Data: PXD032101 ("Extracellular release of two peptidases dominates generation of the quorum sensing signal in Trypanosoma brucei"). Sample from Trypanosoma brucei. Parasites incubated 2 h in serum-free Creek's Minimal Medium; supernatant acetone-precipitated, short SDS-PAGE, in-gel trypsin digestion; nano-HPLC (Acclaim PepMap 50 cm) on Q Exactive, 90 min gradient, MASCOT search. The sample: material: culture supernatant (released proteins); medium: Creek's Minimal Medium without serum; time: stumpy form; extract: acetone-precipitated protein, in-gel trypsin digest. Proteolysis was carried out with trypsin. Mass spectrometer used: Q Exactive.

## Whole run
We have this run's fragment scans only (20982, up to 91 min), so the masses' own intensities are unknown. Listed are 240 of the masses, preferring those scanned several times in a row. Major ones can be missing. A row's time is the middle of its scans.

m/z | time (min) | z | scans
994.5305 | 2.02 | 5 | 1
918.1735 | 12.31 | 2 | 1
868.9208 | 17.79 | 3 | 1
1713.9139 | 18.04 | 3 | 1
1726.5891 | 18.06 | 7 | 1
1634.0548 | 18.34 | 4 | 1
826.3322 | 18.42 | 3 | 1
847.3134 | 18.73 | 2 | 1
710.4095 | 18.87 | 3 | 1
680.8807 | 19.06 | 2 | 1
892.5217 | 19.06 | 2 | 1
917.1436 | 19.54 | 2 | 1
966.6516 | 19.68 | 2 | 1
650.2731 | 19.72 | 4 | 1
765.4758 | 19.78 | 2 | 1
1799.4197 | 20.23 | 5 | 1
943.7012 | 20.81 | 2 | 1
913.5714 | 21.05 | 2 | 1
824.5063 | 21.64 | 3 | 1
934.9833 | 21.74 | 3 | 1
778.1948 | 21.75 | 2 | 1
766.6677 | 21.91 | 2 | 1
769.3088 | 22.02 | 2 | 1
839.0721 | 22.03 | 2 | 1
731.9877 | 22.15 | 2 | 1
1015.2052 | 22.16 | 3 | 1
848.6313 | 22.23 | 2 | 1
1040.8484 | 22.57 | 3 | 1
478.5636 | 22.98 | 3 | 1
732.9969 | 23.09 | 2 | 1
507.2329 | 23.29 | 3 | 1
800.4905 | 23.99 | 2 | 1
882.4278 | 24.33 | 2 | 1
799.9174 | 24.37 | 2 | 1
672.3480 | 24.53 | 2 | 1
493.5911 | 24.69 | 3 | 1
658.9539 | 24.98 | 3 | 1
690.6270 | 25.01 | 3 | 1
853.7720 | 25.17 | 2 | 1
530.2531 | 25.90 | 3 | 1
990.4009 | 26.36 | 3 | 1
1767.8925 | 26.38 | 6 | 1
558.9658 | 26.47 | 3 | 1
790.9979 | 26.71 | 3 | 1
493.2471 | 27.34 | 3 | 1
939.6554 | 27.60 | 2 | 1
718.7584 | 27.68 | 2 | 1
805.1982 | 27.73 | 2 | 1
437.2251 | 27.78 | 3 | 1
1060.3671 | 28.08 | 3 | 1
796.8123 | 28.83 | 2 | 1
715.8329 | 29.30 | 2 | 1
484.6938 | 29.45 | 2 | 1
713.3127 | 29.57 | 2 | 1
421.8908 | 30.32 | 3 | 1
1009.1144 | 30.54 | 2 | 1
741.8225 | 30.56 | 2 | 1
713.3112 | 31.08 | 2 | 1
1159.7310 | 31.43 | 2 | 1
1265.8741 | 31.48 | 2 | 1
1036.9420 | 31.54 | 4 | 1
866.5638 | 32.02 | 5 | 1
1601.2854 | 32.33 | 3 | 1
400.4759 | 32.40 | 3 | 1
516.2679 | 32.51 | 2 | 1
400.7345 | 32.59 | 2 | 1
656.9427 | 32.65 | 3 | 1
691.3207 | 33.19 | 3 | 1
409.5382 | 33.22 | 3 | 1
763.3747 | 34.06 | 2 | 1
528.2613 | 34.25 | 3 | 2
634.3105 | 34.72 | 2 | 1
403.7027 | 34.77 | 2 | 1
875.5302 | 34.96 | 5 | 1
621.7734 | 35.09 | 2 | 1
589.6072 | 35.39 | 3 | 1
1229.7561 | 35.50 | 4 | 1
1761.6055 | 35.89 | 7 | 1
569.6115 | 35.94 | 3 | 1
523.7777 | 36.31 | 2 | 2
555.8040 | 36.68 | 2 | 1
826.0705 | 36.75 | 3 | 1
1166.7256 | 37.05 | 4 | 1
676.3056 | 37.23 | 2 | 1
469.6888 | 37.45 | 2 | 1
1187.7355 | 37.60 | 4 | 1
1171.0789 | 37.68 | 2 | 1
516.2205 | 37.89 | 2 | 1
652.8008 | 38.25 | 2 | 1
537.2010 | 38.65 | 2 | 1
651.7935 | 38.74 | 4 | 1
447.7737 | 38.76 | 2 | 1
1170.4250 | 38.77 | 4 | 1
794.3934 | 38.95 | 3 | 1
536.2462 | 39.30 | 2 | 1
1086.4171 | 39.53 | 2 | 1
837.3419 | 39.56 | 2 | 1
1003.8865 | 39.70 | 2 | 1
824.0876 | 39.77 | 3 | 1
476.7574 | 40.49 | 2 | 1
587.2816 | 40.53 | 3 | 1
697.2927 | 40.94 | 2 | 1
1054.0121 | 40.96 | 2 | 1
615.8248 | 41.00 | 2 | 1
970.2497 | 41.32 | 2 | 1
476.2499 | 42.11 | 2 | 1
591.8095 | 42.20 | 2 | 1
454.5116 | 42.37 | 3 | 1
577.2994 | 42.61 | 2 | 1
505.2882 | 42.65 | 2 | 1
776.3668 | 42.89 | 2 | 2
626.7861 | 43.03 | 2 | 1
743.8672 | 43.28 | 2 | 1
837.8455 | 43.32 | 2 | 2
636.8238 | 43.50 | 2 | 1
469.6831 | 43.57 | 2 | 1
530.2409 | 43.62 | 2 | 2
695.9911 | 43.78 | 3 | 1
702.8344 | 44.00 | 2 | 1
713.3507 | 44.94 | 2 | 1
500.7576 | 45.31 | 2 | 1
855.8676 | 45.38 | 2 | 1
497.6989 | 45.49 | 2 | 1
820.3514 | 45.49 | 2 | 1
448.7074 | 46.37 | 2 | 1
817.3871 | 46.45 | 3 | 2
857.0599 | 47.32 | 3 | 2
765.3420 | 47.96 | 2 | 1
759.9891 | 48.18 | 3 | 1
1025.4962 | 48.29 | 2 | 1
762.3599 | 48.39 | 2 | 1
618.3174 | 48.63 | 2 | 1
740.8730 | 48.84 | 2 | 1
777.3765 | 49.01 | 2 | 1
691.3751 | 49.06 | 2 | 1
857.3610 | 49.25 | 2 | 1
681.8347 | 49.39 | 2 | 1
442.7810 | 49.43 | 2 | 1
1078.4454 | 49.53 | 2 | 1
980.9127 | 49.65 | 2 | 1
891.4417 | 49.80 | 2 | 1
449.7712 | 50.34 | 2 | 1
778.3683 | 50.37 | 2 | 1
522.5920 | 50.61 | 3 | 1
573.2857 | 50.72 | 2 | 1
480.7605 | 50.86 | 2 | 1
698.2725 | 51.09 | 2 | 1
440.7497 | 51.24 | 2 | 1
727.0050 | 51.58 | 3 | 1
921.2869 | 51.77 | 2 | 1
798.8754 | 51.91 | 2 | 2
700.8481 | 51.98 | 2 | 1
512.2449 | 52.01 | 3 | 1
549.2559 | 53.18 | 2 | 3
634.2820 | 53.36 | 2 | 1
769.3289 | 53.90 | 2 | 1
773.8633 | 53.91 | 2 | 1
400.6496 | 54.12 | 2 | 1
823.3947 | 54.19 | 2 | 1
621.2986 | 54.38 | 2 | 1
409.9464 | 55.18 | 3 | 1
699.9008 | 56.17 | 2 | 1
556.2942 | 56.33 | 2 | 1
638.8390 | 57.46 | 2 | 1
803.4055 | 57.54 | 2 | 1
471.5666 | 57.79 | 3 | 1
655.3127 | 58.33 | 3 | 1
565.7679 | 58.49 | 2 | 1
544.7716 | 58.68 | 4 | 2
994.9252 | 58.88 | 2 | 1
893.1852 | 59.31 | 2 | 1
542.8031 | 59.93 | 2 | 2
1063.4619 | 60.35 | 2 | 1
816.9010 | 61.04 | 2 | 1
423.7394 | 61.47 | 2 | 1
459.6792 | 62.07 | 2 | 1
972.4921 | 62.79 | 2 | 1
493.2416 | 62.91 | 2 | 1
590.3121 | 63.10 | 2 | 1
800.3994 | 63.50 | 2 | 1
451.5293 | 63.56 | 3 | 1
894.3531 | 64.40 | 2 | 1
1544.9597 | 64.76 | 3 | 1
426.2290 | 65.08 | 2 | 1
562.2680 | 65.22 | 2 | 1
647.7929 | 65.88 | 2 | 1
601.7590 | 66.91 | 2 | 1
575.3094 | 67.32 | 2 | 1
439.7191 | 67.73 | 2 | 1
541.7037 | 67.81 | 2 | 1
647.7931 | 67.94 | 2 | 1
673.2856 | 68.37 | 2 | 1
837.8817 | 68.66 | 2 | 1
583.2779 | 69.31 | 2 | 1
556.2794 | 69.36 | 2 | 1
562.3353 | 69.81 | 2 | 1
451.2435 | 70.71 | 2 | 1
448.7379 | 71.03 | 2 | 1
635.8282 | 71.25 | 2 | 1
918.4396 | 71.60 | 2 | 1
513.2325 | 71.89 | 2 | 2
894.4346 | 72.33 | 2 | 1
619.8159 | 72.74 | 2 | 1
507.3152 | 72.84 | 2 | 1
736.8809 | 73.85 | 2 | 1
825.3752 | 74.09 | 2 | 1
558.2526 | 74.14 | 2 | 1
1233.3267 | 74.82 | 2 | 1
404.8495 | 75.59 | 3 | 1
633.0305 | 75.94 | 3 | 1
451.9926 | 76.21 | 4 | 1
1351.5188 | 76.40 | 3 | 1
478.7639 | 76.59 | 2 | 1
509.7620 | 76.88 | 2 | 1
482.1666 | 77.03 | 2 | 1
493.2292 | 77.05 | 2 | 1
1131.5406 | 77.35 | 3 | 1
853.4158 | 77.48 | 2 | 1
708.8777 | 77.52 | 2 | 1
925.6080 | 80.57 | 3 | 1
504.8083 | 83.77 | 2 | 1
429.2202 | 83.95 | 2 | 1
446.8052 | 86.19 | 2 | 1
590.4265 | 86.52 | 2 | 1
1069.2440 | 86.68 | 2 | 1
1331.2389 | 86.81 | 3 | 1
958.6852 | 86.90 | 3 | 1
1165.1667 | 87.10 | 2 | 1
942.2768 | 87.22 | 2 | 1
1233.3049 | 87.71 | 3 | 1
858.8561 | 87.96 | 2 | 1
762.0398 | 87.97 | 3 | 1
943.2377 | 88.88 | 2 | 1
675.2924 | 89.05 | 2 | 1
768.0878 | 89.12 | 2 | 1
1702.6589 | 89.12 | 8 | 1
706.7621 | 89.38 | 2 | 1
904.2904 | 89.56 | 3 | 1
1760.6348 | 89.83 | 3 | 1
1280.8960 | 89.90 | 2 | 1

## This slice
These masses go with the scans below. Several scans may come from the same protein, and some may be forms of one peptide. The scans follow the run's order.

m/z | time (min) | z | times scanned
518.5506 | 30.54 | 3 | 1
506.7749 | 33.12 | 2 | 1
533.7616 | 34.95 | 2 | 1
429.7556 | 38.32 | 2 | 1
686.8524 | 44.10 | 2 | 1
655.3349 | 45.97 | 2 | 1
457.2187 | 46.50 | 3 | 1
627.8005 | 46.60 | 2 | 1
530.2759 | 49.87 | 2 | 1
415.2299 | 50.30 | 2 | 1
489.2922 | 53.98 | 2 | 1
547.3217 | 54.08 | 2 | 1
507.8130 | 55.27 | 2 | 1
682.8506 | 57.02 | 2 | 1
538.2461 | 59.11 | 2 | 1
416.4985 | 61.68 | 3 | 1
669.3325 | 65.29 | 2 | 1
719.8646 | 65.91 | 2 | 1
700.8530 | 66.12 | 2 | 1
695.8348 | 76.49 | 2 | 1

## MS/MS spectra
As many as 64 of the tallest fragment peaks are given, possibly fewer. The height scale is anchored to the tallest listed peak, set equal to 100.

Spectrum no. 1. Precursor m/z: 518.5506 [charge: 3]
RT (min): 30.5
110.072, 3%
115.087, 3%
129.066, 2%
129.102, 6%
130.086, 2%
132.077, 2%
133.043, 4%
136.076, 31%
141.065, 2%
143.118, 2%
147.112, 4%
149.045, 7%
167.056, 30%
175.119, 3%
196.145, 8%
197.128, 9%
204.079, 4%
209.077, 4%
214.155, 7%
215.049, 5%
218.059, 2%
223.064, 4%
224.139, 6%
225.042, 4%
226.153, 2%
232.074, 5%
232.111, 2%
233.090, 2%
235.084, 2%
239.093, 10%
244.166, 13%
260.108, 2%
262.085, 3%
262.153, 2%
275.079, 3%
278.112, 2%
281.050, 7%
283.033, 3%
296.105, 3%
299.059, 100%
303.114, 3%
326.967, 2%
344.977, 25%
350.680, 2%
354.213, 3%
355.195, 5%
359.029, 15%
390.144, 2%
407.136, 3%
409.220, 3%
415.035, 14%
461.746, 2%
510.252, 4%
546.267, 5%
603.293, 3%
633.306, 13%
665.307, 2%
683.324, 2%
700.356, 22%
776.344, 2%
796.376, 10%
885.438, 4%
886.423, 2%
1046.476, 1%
Peptide call: AC[+57.0215]YNC[+57.0215]GQPGHFSR (secure)
From: Universal minicircle sequence binding protein (UMSBP), putative (Tb10.70.0820, Q38B00)
Ions assigned:
136.08: imm. Y
700.36: y_6
232.07: b_2
546.27: y_4
133.04: imm. C(cam)
204.08: a_2
885.44: y_8
409.22: y_3
110.07: imm. H
603.29: y_5
175.12: y_1
262.15: y_2
683.32: y_6-NH3
350.68: y_6 2+

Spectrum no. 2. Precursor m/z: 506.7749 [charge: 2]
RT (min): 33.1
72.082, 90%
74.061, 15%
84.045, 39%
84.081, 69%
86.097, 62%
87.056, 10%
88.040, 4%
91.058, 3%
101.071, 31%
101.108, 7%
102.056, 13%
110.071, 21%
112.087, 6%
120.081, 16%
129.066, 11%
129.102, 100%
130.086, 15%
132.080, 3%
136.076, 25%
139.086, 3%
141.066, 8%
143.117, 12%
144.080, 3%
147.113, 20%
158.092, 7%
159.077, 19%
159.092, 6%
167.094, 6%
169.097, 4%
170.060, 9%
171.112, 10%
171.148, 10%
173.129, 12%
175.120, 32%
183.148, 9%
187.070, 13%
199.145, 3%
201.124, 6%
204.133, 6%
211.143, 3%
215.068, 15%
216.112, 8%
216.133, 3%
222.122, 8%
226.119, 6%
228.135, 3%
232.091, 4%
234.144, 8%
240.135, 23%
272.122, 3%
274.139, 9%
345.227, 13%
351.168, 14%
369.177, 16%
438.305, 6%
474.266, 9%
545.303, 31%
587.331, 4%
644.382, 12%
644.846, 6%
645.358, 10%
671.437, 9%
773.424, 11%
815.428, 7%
Peptide call: [-17.0265]-QKEVAEAVR (secure)
From: Heat shock protein, putative (Tb10.389.0880, Q388X2)
Ions assigned:
72.08: imm. V
84.08: imm. K-NH3
84.05: a_1
175.12: y_1
545.30: y_5
101.07: imm. Q
240.14: b_2
369.18: b_3
351.17: b_3-H2O
345.23: y_3
102.06: imm. E
644.38: y_6
773.42: y_7
474.27: y_4
222.12: b_2-H2O
101.11: imm. K
158.09: y_1-NH3
112.09: imm. R-NH3

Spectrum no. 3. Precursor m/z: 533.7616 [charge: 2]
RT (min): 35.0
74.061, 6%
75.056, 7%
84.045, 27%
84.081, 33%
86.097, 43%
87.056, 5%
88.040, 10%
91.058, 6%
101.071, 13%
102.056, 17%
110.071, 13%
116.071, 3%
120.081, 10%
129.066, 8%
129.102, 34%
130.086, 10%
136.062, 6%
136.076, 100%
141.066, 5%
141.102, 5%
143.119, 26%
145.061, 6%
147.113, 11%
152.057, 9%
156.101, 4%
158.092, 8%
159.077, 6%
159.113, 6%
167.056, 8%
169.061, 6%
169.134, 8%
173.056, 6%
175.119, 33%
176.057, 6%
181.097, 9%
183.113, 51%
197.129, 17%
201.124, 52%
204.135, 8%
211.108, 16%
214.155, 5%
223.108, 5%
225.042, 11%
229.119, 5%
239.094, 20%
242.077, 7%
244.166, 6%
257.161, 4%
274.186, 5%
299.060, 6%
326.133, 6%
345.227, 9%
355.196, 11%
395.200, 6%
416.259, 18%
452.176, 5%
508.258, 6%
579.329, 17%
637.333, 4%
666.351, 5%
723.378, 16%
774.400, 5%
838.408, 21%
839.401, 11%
Peptide call: EVDGSYAAVR (secure)
From: 60S ribosomal protein L5, putative (Tb09.244.2730, Q38CY8)
Ions assigned:
136.08: imm. Y
201.12: a_2
175.12: y_1
84.05: imm. E-H2O
838.41: y_8
416.26: y_4
102.06: a_1
579.33: y_5
211.11: b_2-H2O
723.38: y_7
88.04: imm. D
345.23: y_3
158.09: y_1-NH3
326.13: b_3-H2O
229.12: b_2
666.35: y_6
274.19: y_2
257.16: y_2-NH3

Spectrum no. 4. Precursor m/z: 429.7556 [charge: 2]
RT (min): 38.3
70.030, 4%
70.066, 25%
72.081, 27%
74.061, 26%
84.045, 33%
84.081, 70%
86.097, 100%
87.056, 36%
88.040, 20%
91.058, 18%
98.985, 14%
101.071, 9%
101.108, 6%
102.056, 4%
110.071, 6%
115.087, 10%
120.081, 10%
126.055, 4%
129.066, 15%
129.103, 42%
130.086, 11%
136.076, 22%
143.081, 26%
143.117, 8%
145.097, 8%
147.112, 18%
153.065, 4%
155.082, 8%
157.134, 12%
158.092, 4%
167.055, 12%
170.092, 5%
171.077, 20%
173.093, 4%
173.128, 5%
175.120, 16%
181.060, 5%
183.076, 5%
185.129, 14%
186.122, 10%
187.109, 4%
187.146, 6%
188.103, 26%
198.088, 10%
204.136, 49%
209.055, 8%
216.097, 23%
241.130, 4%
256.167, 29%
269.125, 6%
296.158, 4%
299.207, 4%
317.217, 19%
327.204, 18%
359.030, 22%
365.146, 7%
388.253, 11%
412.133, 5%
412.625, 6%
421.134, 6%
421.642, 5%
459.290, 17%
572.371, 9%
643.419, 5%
Peptide call: NTALAAIGK (secure)
From: Heat shock protein, putative (Tb10.389.0880, Q388X2)
Ions assigned:
86.10: imm. L/I
84.08: imm. K-NH3
204.14: y_2
129.10: y_1-H2O
87.06: a_1
256.17: ALA internal
74.06: imm. T
188.10: a_2
216.10: b_2
317.22: y_3
327.20: ALAA internal
147.11: y_1
459.29: y_5
388.25: y_4
130.09: y_1-NH3
198.09: b_2-H2O
186.12: y_2-H2O
572.37: y_6
269.13: b_3-H2O
101.11: imm. K
643.42: y_7
299.21: y_3-H2O
187.11: y_2-NH3

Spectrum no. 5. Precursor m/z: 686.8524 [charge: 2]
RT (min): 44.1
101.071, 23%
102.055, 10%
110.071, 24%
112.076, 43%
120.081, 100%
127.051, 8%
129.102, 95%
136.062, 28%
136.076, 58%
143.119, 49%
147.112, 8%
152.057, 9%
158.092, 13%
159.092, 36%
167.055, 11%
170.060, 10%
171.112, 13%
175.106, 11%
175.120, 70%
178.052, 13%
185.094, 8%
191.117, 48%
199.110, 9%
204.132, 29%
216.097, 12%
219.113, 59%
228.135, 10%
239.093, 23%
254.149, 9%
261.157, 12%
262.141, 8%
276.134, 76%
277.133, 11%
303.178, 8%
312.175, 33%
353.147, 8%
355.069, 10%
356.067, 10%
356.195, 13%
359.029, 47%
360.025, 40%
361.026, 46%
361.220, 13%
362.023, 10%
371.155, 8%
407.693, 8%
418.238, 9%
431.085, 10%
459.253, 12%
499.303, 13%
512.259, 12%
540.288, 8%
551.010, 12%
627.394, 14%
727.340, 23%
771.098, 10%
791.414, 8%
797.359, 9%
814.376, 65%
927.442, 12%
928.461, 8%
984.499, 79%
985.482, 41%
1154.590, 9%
Peptide call: FAGIGLSNTAEHR (secure)
From: Fructose-bisphosphate aldolase, glycosomal (ALD, P07752)
Ions assigned:
120.08: imm. F
984.50: y_9
276.13: b_3
175.12: y_1
814.38: y_7
219.11: b_2
143.12: GI-CO internal
191.12: a_2
312.18: y_2
110.07: imm. H
727.34: y_6
171.11: GI internal
158.09: y_1-NH3
512.26: y_4
216.10: NT internal
228.14: GIG internal
102.06: imm. E
797.36: y_7-NH3
1154.59: y_11
540.29: y_10-H2O 2+
407.69: y_7 2+

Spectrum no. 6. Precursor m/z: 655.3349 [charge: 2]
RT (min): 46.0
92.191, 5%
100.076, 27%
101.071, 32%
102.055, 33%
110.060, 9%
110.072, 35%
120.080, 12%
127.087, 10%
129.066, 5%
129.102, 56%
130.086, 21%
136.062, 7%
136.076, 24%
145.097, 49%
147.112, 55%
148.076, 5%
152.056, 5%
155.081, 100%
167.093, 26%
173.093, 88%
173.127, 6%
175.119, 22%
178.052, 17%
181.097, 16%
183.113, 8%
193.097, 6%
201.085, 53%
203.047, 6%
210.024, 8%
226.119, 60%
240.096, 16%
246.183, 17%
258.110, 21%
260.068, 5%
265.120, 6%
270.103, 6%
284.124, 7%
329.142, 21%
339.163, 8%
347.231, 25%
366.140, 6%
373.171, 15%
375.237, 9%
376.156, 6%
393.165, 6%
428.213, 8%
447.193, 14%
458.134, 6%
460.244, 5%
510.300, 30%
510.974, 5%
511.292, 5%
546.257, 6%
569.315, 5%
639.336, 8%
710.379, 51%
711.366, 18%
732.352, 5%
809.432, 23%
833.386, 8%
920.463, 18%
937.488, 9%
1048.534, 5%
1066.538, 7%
Peptide call: ATAEQVAEYTVK (secure)
From: a variant or close relative of Fructose-bisphosphate aldolase, glycosomal (ALD, P07752)
Ions assigned:
155.08: b_2-H2O
173.09: b_2
226.12: b_3-H2O
129.10: y_1-H2O
147.11: y_1
201.09: AE internal
710.38: y_6
145.10: a_2
102.06: imm. E
101.07: imm. Q
510.30: y_4
347.23: y_3
136.08: imm. Y
809.43: y_7
130.09: y_1-NH3
258.11: EQ internal
920.46: y_8-NH3
246.18: y_2
373.17: b_4
937.49: y_8
639.34: y_5
428.21: AEQV internal
1066.54: y_9
265.12: YT internal
460.24: y_8-H2O 2+
1048.53: y_9-H2O

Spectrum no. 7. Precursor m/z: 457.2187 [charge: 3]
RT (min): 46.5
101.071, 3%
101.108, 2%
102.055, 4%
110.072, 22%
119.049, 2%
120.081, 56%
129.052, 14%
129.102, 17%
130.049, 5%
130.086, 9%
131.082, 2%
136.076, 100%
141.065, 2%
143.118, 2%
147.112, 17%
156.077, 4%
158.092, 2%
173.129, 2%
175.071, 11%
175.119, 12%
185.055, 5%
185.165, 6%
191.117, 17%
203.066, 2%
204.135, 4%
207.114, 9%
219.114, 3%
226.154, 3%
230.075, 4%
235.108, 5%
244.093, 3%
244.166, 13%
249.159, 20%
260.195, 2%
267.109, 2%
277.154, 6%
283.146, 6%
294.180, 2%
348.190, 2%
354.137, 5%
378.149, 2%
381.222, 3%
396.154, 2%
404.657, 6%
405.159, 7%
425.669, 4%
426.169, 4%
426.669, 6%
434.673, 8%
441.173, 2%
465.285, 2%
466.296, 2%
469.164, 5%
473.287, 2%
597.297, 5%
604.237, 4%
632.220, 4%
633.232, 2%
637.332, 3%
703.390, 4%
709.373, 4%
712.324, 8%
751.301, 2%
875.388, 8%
Peptide call: LYAFYDSEHPK (secure)
From: Heat shock protein, putative (Tb10.389.0880, Q388X2)
Ions assigned:
136.08: imm. Y
120.08: imm. F
110.07: imm. H
249.16: a_2
129.10: y_1-H2O
191.12: y_3 2+
147.11: y_1
244.17: y_2
175.07: DS-CO internal
207.11: YA-CO internal
130.09: y_1-NH3
875.39: y_7
712.32: y_6
277.15: b_2
185.06: DS-H2O internal
469.16: DSEH internal
597.30: y_5
235.11: YA internal
354.14: SEH internal
102.06: imm. E
381.22: y_3
219.11: AF internal
226.15: y_2-H2O
101.11: imm. K
203.07: DS internal
348.19: b_3
267.11: EH internal

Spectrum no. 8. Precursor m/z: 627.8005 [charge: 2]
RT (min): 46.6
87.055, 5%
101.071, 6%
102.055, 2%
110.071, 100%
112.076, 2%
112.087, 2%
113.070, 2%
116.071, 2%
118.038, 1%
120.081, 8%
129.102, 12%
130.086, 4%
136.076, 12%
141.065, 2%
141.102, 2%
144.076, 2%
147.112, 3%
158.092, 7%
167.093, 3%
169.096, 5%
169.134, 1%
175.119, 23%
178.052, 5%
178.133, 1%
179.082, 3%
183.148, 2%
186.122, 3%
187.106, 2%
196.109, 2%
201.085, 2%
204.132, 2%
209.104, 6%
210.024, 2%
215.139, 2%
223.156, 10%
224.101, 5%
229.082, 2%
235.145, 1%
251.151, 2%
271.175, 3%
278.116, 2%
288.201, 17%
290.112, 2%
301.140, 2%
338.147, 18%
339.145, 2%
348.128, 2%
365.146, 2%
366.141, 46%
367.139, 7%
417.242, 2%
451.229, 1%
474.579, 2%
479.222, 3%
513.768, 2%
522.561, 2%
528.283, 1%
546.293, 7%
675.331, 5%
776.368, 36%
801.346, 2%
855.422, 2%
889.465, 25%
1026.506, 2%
Peptide call: [+27.9949]-EAHITEEELR (probable)
From: Heat shock protein, putative (Tb10.389.0880, Q388X2)
Ions assigned:
110.07: imm. H
366.14: b_3
776.37: y_6
889.47: y_7
175.12: y_1
338.15: a_3
288.20: y_2
223.16: HI-CO internal
546.29: y_4
158.09: y_1-NH3
209.10: AH internal
675.33: y_5
479.22: b_4
271.18: y_2-NH3
513.77: y_8 2+
251.15: HI internal
417.24: y_3
112.09: imm. R-NH3
102.06: imm. E
1026.51: y_8
201.09: a_2
348.13: b_3-H2O
229.08: b_2
215.14: IT internal
451.23: a_4
528.28: y_4-H2O

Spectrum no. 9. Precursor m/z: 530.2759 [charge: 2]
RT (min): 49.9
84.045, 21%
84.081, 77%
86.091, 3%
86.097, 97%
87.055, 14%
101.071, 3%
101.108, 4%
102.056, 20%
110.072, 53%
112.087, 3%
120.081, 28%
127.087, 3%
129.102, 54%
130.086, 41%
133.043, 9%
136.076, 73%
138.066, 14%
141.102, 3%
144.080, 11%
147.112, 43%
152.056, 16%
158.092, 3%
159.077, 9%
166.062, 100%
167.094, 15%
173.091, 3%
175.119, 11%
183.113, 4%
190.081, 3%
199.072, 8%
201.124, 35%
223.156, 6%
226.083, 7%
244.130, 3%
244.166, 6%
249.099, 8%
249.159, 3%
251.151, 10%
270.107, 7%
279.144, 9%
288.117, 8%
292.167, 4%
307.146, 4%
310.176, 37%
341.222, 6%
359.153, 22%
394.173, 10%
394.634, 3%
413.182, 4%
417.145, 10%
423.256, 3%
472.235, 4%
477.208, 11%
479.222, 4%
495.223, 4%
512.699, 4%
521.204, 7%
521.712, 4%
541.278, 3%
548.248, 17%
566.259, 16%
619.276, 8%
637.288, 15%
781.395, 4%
Peptide call: [+27.9949]-HIDTAAIYK (probable)
From: 9,11-endoperoxide prostaglandin H2 reductase (Q9GV41)
Ions assigned:
166.06: b_1
86.10: imm. L/I
84.08: imm. K-NH3
136.08: imm. Y
129.10: y_1-H2O
110.07: imm. H
147.11: y_1
130.09: y_1-NH3
310.18: y_2
359.15: DTAA internal
548.25: b_5-H2O
566.26: b_5
637.29: b_6
138.07: a_1
477.21: b_4-H2O
394.17: b_3
251.15: a_2
279.14: b_2
288.12: DTA internal
619.28: b_6-H2O
270.11: DTA-H2O internal
781.40: y_7
495.22: b_4
292.17: y_2-H2O
101.11: imm. K
244.13: TAA internal
173.09: TA internal
423.26: y_3

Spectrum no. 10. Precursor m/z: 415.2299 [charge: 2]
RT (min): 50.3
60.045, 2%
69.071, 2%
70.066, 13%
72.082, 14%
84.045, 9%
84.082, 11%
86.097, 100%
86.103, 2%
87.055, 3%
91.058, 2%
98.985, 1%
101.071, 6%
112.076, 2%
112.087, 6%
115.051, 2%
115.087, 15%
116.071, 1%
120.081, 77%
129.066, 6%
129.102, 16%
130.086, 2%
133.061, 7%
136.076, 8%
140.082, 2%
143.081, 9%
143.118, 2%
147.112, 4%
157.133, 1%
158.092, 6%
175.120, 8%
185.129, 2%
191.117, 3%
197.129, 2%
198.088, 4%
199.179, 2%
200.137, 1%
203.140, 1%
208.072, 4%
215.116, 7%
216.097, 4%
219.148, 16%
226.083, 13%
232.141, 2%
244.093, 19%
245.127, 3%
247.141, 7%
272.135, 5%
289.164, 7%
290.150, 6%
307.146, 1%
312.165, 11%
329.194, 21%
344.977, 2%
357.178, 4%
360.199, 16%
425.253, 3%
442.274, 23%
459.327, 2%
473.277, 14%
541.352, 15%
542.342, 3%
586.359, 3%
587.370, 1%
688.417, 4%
Peptide call: [+27.9949]-SQILAGGR (probable)
From: Succinate--CoA ligase [ADP-forming] subunit beta, mitochondrial (Tb10.6k15.3250, Q38AM2)
Ions assigned:
86.10: imm. L/I
244.09: b_2
360.20: y_4
473.28: y_5
226.08: b_2-H2O
84.05: imm. Q-NH3
175.12: y_1
289.16: y_3
215.12: y_2-NH3
158.09: y_1-NH3
112.09: imm. R-NH3
101.07: imm. Q
272.14: y_3-NH3
216.10: a_2
357.18: b_3
586.36: y_6
60.05: imm. S
232.14: y_2

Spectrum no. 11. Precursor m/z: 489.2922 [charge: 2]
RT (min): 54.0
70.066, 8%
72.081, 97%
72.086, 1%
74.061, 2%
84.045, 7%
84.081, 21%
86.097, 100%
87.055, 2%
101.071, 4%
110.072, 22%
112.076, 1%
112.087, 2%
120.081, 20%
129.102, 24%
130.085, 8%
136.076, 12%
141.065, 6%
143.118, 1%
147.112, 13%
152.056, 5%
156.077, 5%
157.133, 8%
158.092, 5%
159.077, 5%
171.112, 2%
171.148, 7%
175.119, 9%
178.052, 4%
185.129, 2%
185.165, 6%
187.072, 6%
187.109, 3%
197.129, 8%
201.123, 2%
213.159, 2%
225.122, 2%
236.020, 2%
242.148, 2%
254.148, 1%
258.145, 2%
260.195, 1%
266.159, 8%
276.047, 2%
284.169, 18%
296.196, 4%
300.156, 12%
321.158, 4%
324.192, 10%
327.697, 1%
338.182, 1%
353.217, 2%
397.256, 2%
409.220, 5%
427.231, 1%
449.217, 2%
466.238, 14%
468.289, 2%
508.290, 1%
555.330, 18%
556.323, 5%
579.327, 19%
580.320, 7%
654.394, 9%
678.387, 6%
Peptide call: [-17.0265]-QLVVSAIHK (secure)
From: Proteasome subunit beta (Tb09.211.2590, Q38DP7)
Ions assigned:
86.10: imm. L/I
72.08: imm. V
129.10: y_1-H2O
110.07: imm. H
84.08: imm. K-NH3
555.33: y_5
284.17: y_2
147.11: y_1
324.19: b_3
654.39: y_6
266.16: y_2-H2O
157.13: AI-CO internal
197.13: a_2
130.09: y_1-NH3
84.05: a_1
141.07: SA-H2O internal
185.17: LV-CO internal
159.08: SA internal
409.22: SAIH internal
101.07: imm. Q
296.20: a_3
187.11: VS internal
468.29: y_4
397.26: y_3
258.15: VSA internal
225.12: b_2
185.13: AI internal
213.16: LV internal
327.70: y_6 2+

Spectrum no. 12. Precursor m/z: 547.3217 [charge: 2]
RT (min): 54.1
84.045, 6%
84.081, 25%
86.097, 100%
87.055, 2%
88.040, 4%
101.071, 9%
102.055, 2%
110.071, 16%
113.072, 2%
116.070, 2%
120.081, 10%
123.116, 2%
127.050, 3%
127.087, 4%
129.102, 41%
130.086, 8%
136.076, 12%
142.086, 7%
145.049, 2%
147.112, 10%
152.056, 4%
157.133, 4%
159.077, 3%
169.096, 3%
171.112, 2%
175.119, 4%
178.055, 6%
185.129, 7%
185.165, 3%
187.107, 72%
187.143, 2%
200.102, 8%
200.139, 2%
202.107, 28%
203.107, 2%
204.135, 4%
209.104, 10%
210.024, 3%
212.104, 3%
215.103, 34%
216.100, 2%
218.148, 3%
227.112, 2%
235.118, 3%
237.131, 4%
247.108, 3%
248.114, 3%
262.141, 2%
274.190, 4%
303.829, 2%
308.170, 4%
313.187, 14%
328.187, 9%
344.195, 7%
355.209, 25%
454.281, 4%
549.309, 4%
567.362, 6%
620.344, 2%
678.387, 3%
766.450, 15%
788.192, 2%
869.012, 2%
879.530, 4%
Peptide call: DVIAQIVHAK (secure)
From: 60S ribosomal protein L5, putative (Tb09.244.2730, Q38CY8)
Ions assigned:
86.10: imm. L/I
187.11: a_2
129.10: y_1-H2O
215.10: b_2
84.08: imm. K-NH3
355.21: y_3
110.07: imm. H
766.45: y_7
313.19: IAQ internal
147.11: y_1
209.10: HA internal
328.19: b_3
101.07: imm. Q
200.10: AQ internal
130.09: y_1-NH3
185.13: IA internal
84.05: imm. Q-NH3
567.36: y_5
454.28: y_4
879.53: y_8
157.13: IA-CO internal
308.17: VHA internal
88.04: a_1
678.39: y_6-NH3
218.15: y_2
200.14: y_2-H2O

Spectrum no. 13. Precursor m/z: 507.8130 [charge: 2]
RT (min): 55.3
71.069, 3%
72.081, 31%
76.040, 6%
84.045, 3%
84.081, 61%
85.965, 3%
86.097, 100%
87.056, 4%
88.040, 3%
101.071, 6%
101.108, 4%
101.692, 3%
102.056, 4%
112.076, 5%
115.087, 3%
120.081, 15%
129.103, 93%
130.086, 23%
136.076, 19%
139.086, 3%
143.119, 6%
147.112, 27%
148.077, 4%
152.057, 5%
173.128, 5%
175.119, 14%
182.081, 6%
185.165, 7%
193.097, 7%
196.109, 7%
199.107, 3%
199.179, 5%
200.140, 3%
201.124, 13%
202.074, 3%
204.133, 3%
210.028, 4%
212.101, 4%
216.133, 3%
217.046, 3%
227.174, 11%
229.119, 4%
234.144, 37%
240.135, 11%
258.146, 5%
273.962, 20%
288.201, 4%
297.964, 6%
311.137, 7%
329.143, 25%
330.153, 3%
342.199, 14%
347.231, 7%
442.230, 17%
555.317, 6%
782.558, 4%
Peptide call: [+27.9949]-GKDILIISK (probable)
From: Pyruvate kinase 1 (PYK1, P30615) (or a close relative)
Ions assigned:
86.10: imm. L/I
129.10: y_1-H2O
84.08: imm. K-NH3
234.14: y_2
147.11: y_1
329.14: b_3
130.09: y_1-NH3
442.23: b_4
342.20: DIL internal
196.11: b_2-H2O
347.23: y_3
311.14: b_3-H2O
555.32: b_5
101.11: imm. K
216.13: y_2-H2O
88.04: imm. D

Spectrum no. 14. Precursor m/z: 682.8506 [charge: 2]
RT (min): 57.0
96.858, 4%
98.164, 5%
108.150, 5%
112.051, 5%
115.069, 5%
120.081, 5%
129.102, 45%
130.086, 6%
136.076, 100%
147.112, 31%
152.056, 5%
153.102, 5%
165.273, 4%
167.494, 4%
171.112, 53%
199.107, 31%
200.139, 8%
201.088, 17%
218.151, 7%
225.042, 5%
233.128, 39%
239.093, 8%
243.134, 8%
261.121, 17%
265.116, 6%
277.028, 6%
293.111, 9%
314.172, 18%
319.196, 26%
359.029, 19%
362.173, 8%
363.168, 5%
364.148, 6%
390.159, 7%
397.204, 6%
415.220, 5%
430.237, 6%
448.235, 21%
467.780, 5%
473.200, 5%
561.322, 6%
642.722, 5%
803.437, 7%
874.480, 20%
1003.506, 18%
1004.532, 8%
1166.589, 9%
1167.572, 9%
Peptide call: TPYEAELIETAK (secure)
From: Fructose-bisphosphate aldolase, glycosomal (ALD, P07752)
Ions assigned:
136.08: imm. Y
171.11: a_2
129.10: y_1-H2O
233.13: PY-CO internal
147.11: y_1
199.11: b_2
319.20: y_3
448.24: y_4
874.48: y_8
314.17: AEL internal
261.12: PY internal
201.09: EA internal
1166.59: y_10
293.11: YE internal
362.17: b_3
200.14: y_2-H2O
243.13: EL internal
803.44: y_7
218.15: y_2
561.32: y_5
130.09: y_1-NH3
265.12: YE-CO internal
364.15: YEA internal
415.22: IETA internal
473.20: b_4-H2O

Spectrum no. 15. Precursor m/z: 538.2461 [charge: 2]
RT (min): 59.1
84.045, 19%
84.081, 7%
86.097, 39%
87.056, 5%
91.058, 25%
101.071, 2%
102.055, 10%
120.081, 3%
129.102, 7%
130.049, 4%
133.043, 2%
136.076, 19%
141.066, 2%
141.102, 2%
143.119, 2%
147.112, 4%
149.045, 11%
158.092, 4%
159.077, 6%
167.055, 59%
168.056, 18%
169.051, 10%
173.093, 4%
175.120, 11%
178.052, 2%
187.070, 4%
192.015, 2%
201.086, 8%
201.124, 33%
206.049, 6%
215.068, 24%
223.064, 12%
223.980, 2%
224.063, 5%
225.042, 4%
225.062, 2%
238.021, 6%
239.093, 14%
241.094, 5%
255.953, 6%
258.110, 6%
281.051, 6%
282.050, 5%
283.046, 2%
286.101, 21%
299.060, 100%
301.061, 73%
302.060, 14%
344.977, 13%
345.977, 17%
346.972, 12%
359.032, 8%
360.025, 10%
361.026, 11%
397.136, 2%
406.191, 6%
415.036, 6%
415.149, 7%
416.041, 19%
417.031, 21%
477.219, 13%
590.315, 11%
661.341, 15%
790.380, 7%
Peptide call: [+27.9949]-DAAEALAC[+57.0215]AR (favoured)
From: Succinate--CoA ligase [ADP-forming] subunit beta, mitochondrial (Tb10.6k15.3250, Q38AM2), if the peptide is right
Ions assigned:
86.10: imm. L/I
215.07: b_2
286.10: b_3
84.05: imm. E-H2O
661.34: y_6
477.22: y_4
175.12: y_1
590.32: y_5
102.06: imm. E
415.15: b_4
790.38: y_7
258.11: a_3
406.19: y_3
158.09: y_1-NH3
187.07: a_2
397.14: b_4-H2O
133.04: imm. C(cam)

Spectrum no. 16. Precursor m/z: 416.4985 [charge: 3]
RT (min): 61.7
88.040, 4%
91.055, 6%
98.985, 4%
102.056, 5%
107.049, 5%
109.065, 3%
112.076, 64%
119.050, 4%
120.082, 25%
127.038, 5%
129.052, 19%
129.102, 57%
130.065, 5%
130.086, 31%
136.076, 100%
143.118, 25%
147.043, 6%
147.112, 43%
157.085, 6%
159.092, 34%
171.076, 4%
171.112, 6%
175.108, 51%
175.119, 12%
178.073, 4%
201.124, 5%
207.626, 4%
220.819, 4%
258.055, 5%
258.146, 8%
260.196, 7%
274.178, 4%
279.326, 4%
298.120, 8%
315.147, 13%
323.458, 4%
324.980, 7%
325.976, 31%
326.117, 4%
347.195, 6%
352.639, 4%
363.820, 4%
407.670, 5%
Peptide call: no peptide assigned

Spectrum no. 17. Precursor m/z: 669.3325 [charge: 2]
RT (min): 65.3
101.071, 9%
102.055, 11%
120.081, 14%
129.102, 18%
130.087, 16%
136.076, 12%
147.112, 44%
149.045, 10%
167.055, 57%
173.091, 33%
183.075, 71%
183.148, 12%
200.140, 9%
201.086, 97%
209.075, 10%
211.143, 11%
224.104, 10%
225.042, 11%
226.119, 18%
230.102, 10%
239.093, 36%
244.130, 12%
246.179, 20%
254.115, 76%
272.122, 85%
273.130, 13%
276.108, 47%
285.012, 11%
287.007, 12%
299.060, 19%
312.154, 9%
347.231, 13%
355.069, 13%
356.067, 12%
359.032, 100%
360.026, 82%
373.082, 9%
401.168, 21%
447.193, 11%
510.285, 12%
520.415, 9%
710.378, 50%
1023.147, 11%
Against scan 6, the neutral mass is about 28.00 Da heavier. Recurring here: that scan's y_1, y_2, y_3 and y_6. Shifted by that mass: scan 6's b_2 to 201.09, b_4 to 401.17.
Peptide call: [+27.9949]-ATAEQVAEYTVK (probable)
From: a variant or close relative of Fructose-bisphosphate aldolase, glycosomal (ALD, P07752)
Ions assigned:
201.09: b_2
272.12: b_3
254.12: b_3-H2O
183.08: b_2-H2O
710.38: y_6
147.11: y_1
173.09: a_2
401.17: b_4
246.18: y_2
129.10: y_1-H2O
130.09: y_1-NH3
347.23: y_3
136.08: imm. Y
244.13: a_3
510.29: y_4
102.06: imm. E
101.07: imm. Q

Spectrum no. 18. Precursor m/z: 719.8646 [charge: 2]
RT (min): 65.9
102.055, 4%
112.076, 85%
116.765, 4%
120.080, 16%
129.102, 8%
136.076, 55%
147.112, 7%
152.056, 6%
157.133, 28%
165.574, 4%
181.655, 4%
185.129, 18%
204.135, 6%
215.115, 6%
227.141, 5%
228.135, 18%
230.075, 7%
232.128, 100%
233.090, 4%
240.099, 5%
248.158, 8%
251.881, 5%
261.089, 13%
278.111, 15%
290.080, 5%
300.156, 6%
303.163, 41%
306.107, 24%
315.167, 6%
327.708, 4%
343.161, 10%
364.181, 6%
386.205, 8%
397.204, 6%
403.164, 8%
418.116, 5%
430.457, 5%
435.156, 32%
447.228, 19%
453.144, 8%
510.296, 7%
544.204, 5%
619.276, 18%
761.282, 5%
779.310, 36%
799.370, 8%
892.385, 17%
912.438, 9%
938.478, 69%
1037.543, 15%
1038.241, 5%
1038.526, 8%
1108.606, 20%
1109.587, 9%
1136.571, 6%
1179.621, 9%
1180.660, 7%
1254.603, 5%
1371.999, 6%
Peptide call: IADGGILC[+57.0215]EYVTK (secure)
From: Heat shock protein, putative (Tb10.389.0880, Q388X2)
Ions assigned:
136.08: imm. Y
157.13: a_2
185.13: b_2
912.44: y_7
248.16: y_2
129.10: y_1-H2O
799.37: y_6
510.30: y_4
147.11: y_1
300.16: b_3
1254.60: y_11
102.06: imm. E

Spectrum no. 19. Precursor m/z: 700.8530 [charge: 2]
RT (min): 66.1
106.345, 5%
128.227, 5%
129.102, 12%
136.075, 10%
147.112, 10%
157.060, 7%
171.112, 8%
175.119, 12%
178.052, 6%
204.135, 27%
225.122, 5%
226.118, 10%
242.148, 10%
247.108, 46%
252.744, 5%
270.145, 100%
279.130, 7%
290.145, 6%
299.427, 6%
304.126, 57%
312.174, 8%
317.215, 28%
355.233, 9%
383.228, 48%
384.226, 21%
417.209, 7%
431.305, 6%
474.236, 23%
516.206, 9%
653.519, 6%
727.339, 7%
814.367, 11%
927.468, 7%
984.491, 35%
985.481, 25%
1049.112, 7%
Compared with scan 5, this peptide measures about 28.00 Da heavier. The peaks in common include that scan's y_1, y_2, y_6, y_7 and y_9. Moved by the same mass: that scan's b_2 to 247.11.
Peptide call: [+27.9949]-FAGIGLSNTAEHR (probable)
From: Fructose-bisphosphate aldolase, glycosomal (ALD, P07752)
Ions assigned:
304.13: b_3
247.11: b_2
984.49: y_9
474.24: b_5
175.12: y_1
814.37: y_7
242.15: AGI internal
312.17: y_2
727.34: y_6
927.47: y_8
417.21: b_4

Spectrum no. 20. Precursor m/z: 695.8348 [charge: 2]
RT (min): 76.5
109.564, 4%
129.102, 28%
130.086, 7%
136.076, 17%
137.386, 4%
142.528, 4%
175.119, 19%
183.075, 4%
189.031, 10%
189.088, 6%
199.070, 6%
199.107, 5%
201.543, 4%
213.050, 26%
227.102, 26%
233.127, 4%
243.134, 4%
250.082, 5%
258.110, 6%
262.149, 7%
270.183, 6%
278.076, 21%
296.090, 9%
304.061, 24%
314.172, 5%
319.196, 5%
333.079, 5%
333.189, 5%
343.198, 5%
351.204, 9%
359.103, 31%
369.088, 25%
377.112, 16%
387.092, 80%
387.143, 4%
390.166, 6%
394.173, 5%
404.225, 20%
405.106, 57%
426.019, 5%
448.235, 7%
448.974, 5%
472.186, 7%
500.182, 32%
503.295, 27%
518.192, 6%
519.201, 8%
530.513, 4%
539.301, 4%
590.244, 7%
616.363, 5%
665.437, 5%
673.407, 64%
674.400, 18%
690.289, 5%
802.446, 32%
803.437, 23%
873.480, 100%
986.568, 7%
Peptide call: [+27.9949]-C[+57.0215]DTIAEGIVAASR (probable)
From: Succinate--CoA ligase [ADP-forming] subunit beta, mitochondrial (Tb10.6k15.3250, Q38AM2)
Ions assigned:
873.48: y_9
673.41: y_7
405.11: b_3
802.45: y_8
500.18: b_4-H2O
503.30: y_5
304.06: b_2
404.23: y_4
175.12: y_1
377.11: a_3
189.03: b_1
986.57: y_10
262.15: y_2
518.19: b_4
258.11: AEG internal
270.18: GIV internal
333.19: y_3
314.17: IAE internal

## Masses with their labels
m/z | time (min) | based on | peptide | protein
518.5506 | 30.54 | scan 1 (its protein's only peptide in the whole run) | AC[+57.0215]YNC[+57.0215]GQPGHFSR | Universal minicircle sequence binding protein (UMSBP), putative (Q38B00) (rests on one peptide)
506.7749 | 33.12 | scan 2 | [-17.0265]-QKEVAEAVR | Heat shock protein, putative (Q388X2)
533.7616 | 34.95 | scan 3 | EVDGSYAAVR | 60S ribosomal protein L5, putative (Q38CY8)
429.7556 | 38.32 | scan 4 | NTALAAIGK | Heat shock protein, putative (Q388X2)
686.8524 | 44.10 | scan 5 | FAGIGLSNTAEHR | ALD
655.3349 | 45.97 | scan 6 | ATAEQVAEYTVK | a variant or close relative of ALD
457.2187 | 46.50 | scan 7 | LYAFYDSEHPK | Heat shock protein, putative (Q388X2)
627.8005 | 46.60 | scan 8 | [+27.9949]-EAHITEEELR | Heat shock protein, putative (Q388X2)
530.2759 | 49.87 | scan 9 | [+27.9949]-HIDTAAIYK | 9,11-endoperoxide prostaglandin H2 reductase (Q9GV41)
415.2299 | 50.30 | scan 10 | [+27.9949]-SQILAGGR | Succinate--CoA ligase [ADP-forming] subunit beta, mitochondrial (Q38AM2)
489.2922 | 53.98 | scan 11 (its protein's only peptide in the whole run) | [-17.0265]-QLVVSAIHK | Proteasome subunit beta (Q38DP7) (rests on one peptide)
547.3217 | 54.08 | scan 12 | DVIAQIVHAK | 60S ribosomal protein L5, putative (Q38CY8)
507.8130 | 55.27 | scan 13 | [+27.9949]-GKDILIISK | PYK1 (or a close relative)
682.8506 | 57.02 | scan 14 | TPYEAELIETAK | ALD
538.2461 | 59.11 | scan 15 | [+27.9949]-DAAEALAC[+57.0215]AR (uncertain) | Succinate--CoA ligase [ADP-forming] subunit beta, mitochondrial (Q38AM2), if the peptide is right
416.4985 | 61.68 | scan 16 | unlabelled | -
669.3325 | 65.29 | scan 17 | [+27.9949]-ATAEQVAEYTVK | a variant or close relative of ALD
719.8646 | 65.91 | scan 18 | IADGGILC[+57.0215]EYVTK | Heat shock protein, putative (Q388X2)
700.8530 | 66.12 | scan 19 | [+27.9949]-FAGIGLSNTAEHR | ALD
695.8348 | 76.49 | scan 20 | [+27.9949]-C[+57.0215]DTIAEGIVAASR | Succinate--CoA ligase [ADP-forming] subunit beta, mitochondrial (Q38AM2)

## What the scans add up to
- Scans 2, 4, 7, 8 and 18: 5 peptides of Heat shock protein, putative (Tb10.389.0880, Q388X2). These scans cover residues 458-468, 615-627, 696-714 and 754-762 of its 811 residues.
- Scans 3 and 12: 2 peptides of 60S ribosomal protein L5, putative (Tb09.244.2730, Q38CY8). These scans cover residues 59-68 and 124-133 of its 308 residues.
- Scans 5, 6, 14, 17 and 19: 3 peptides of Fructose-bisphosphate aldolase, glycosomal (ALD, P07752) or of its close relatives.
- Scans 10 and 20: 2 peptides of Succinate--CoA ligase [ADP-forming] subunit beta, mitochondrial (Tb10.6k15.3250, Q38AM2). These scans cover residues 155-162 and 441-453 of its 506 residues. Scan 15 may belong here too.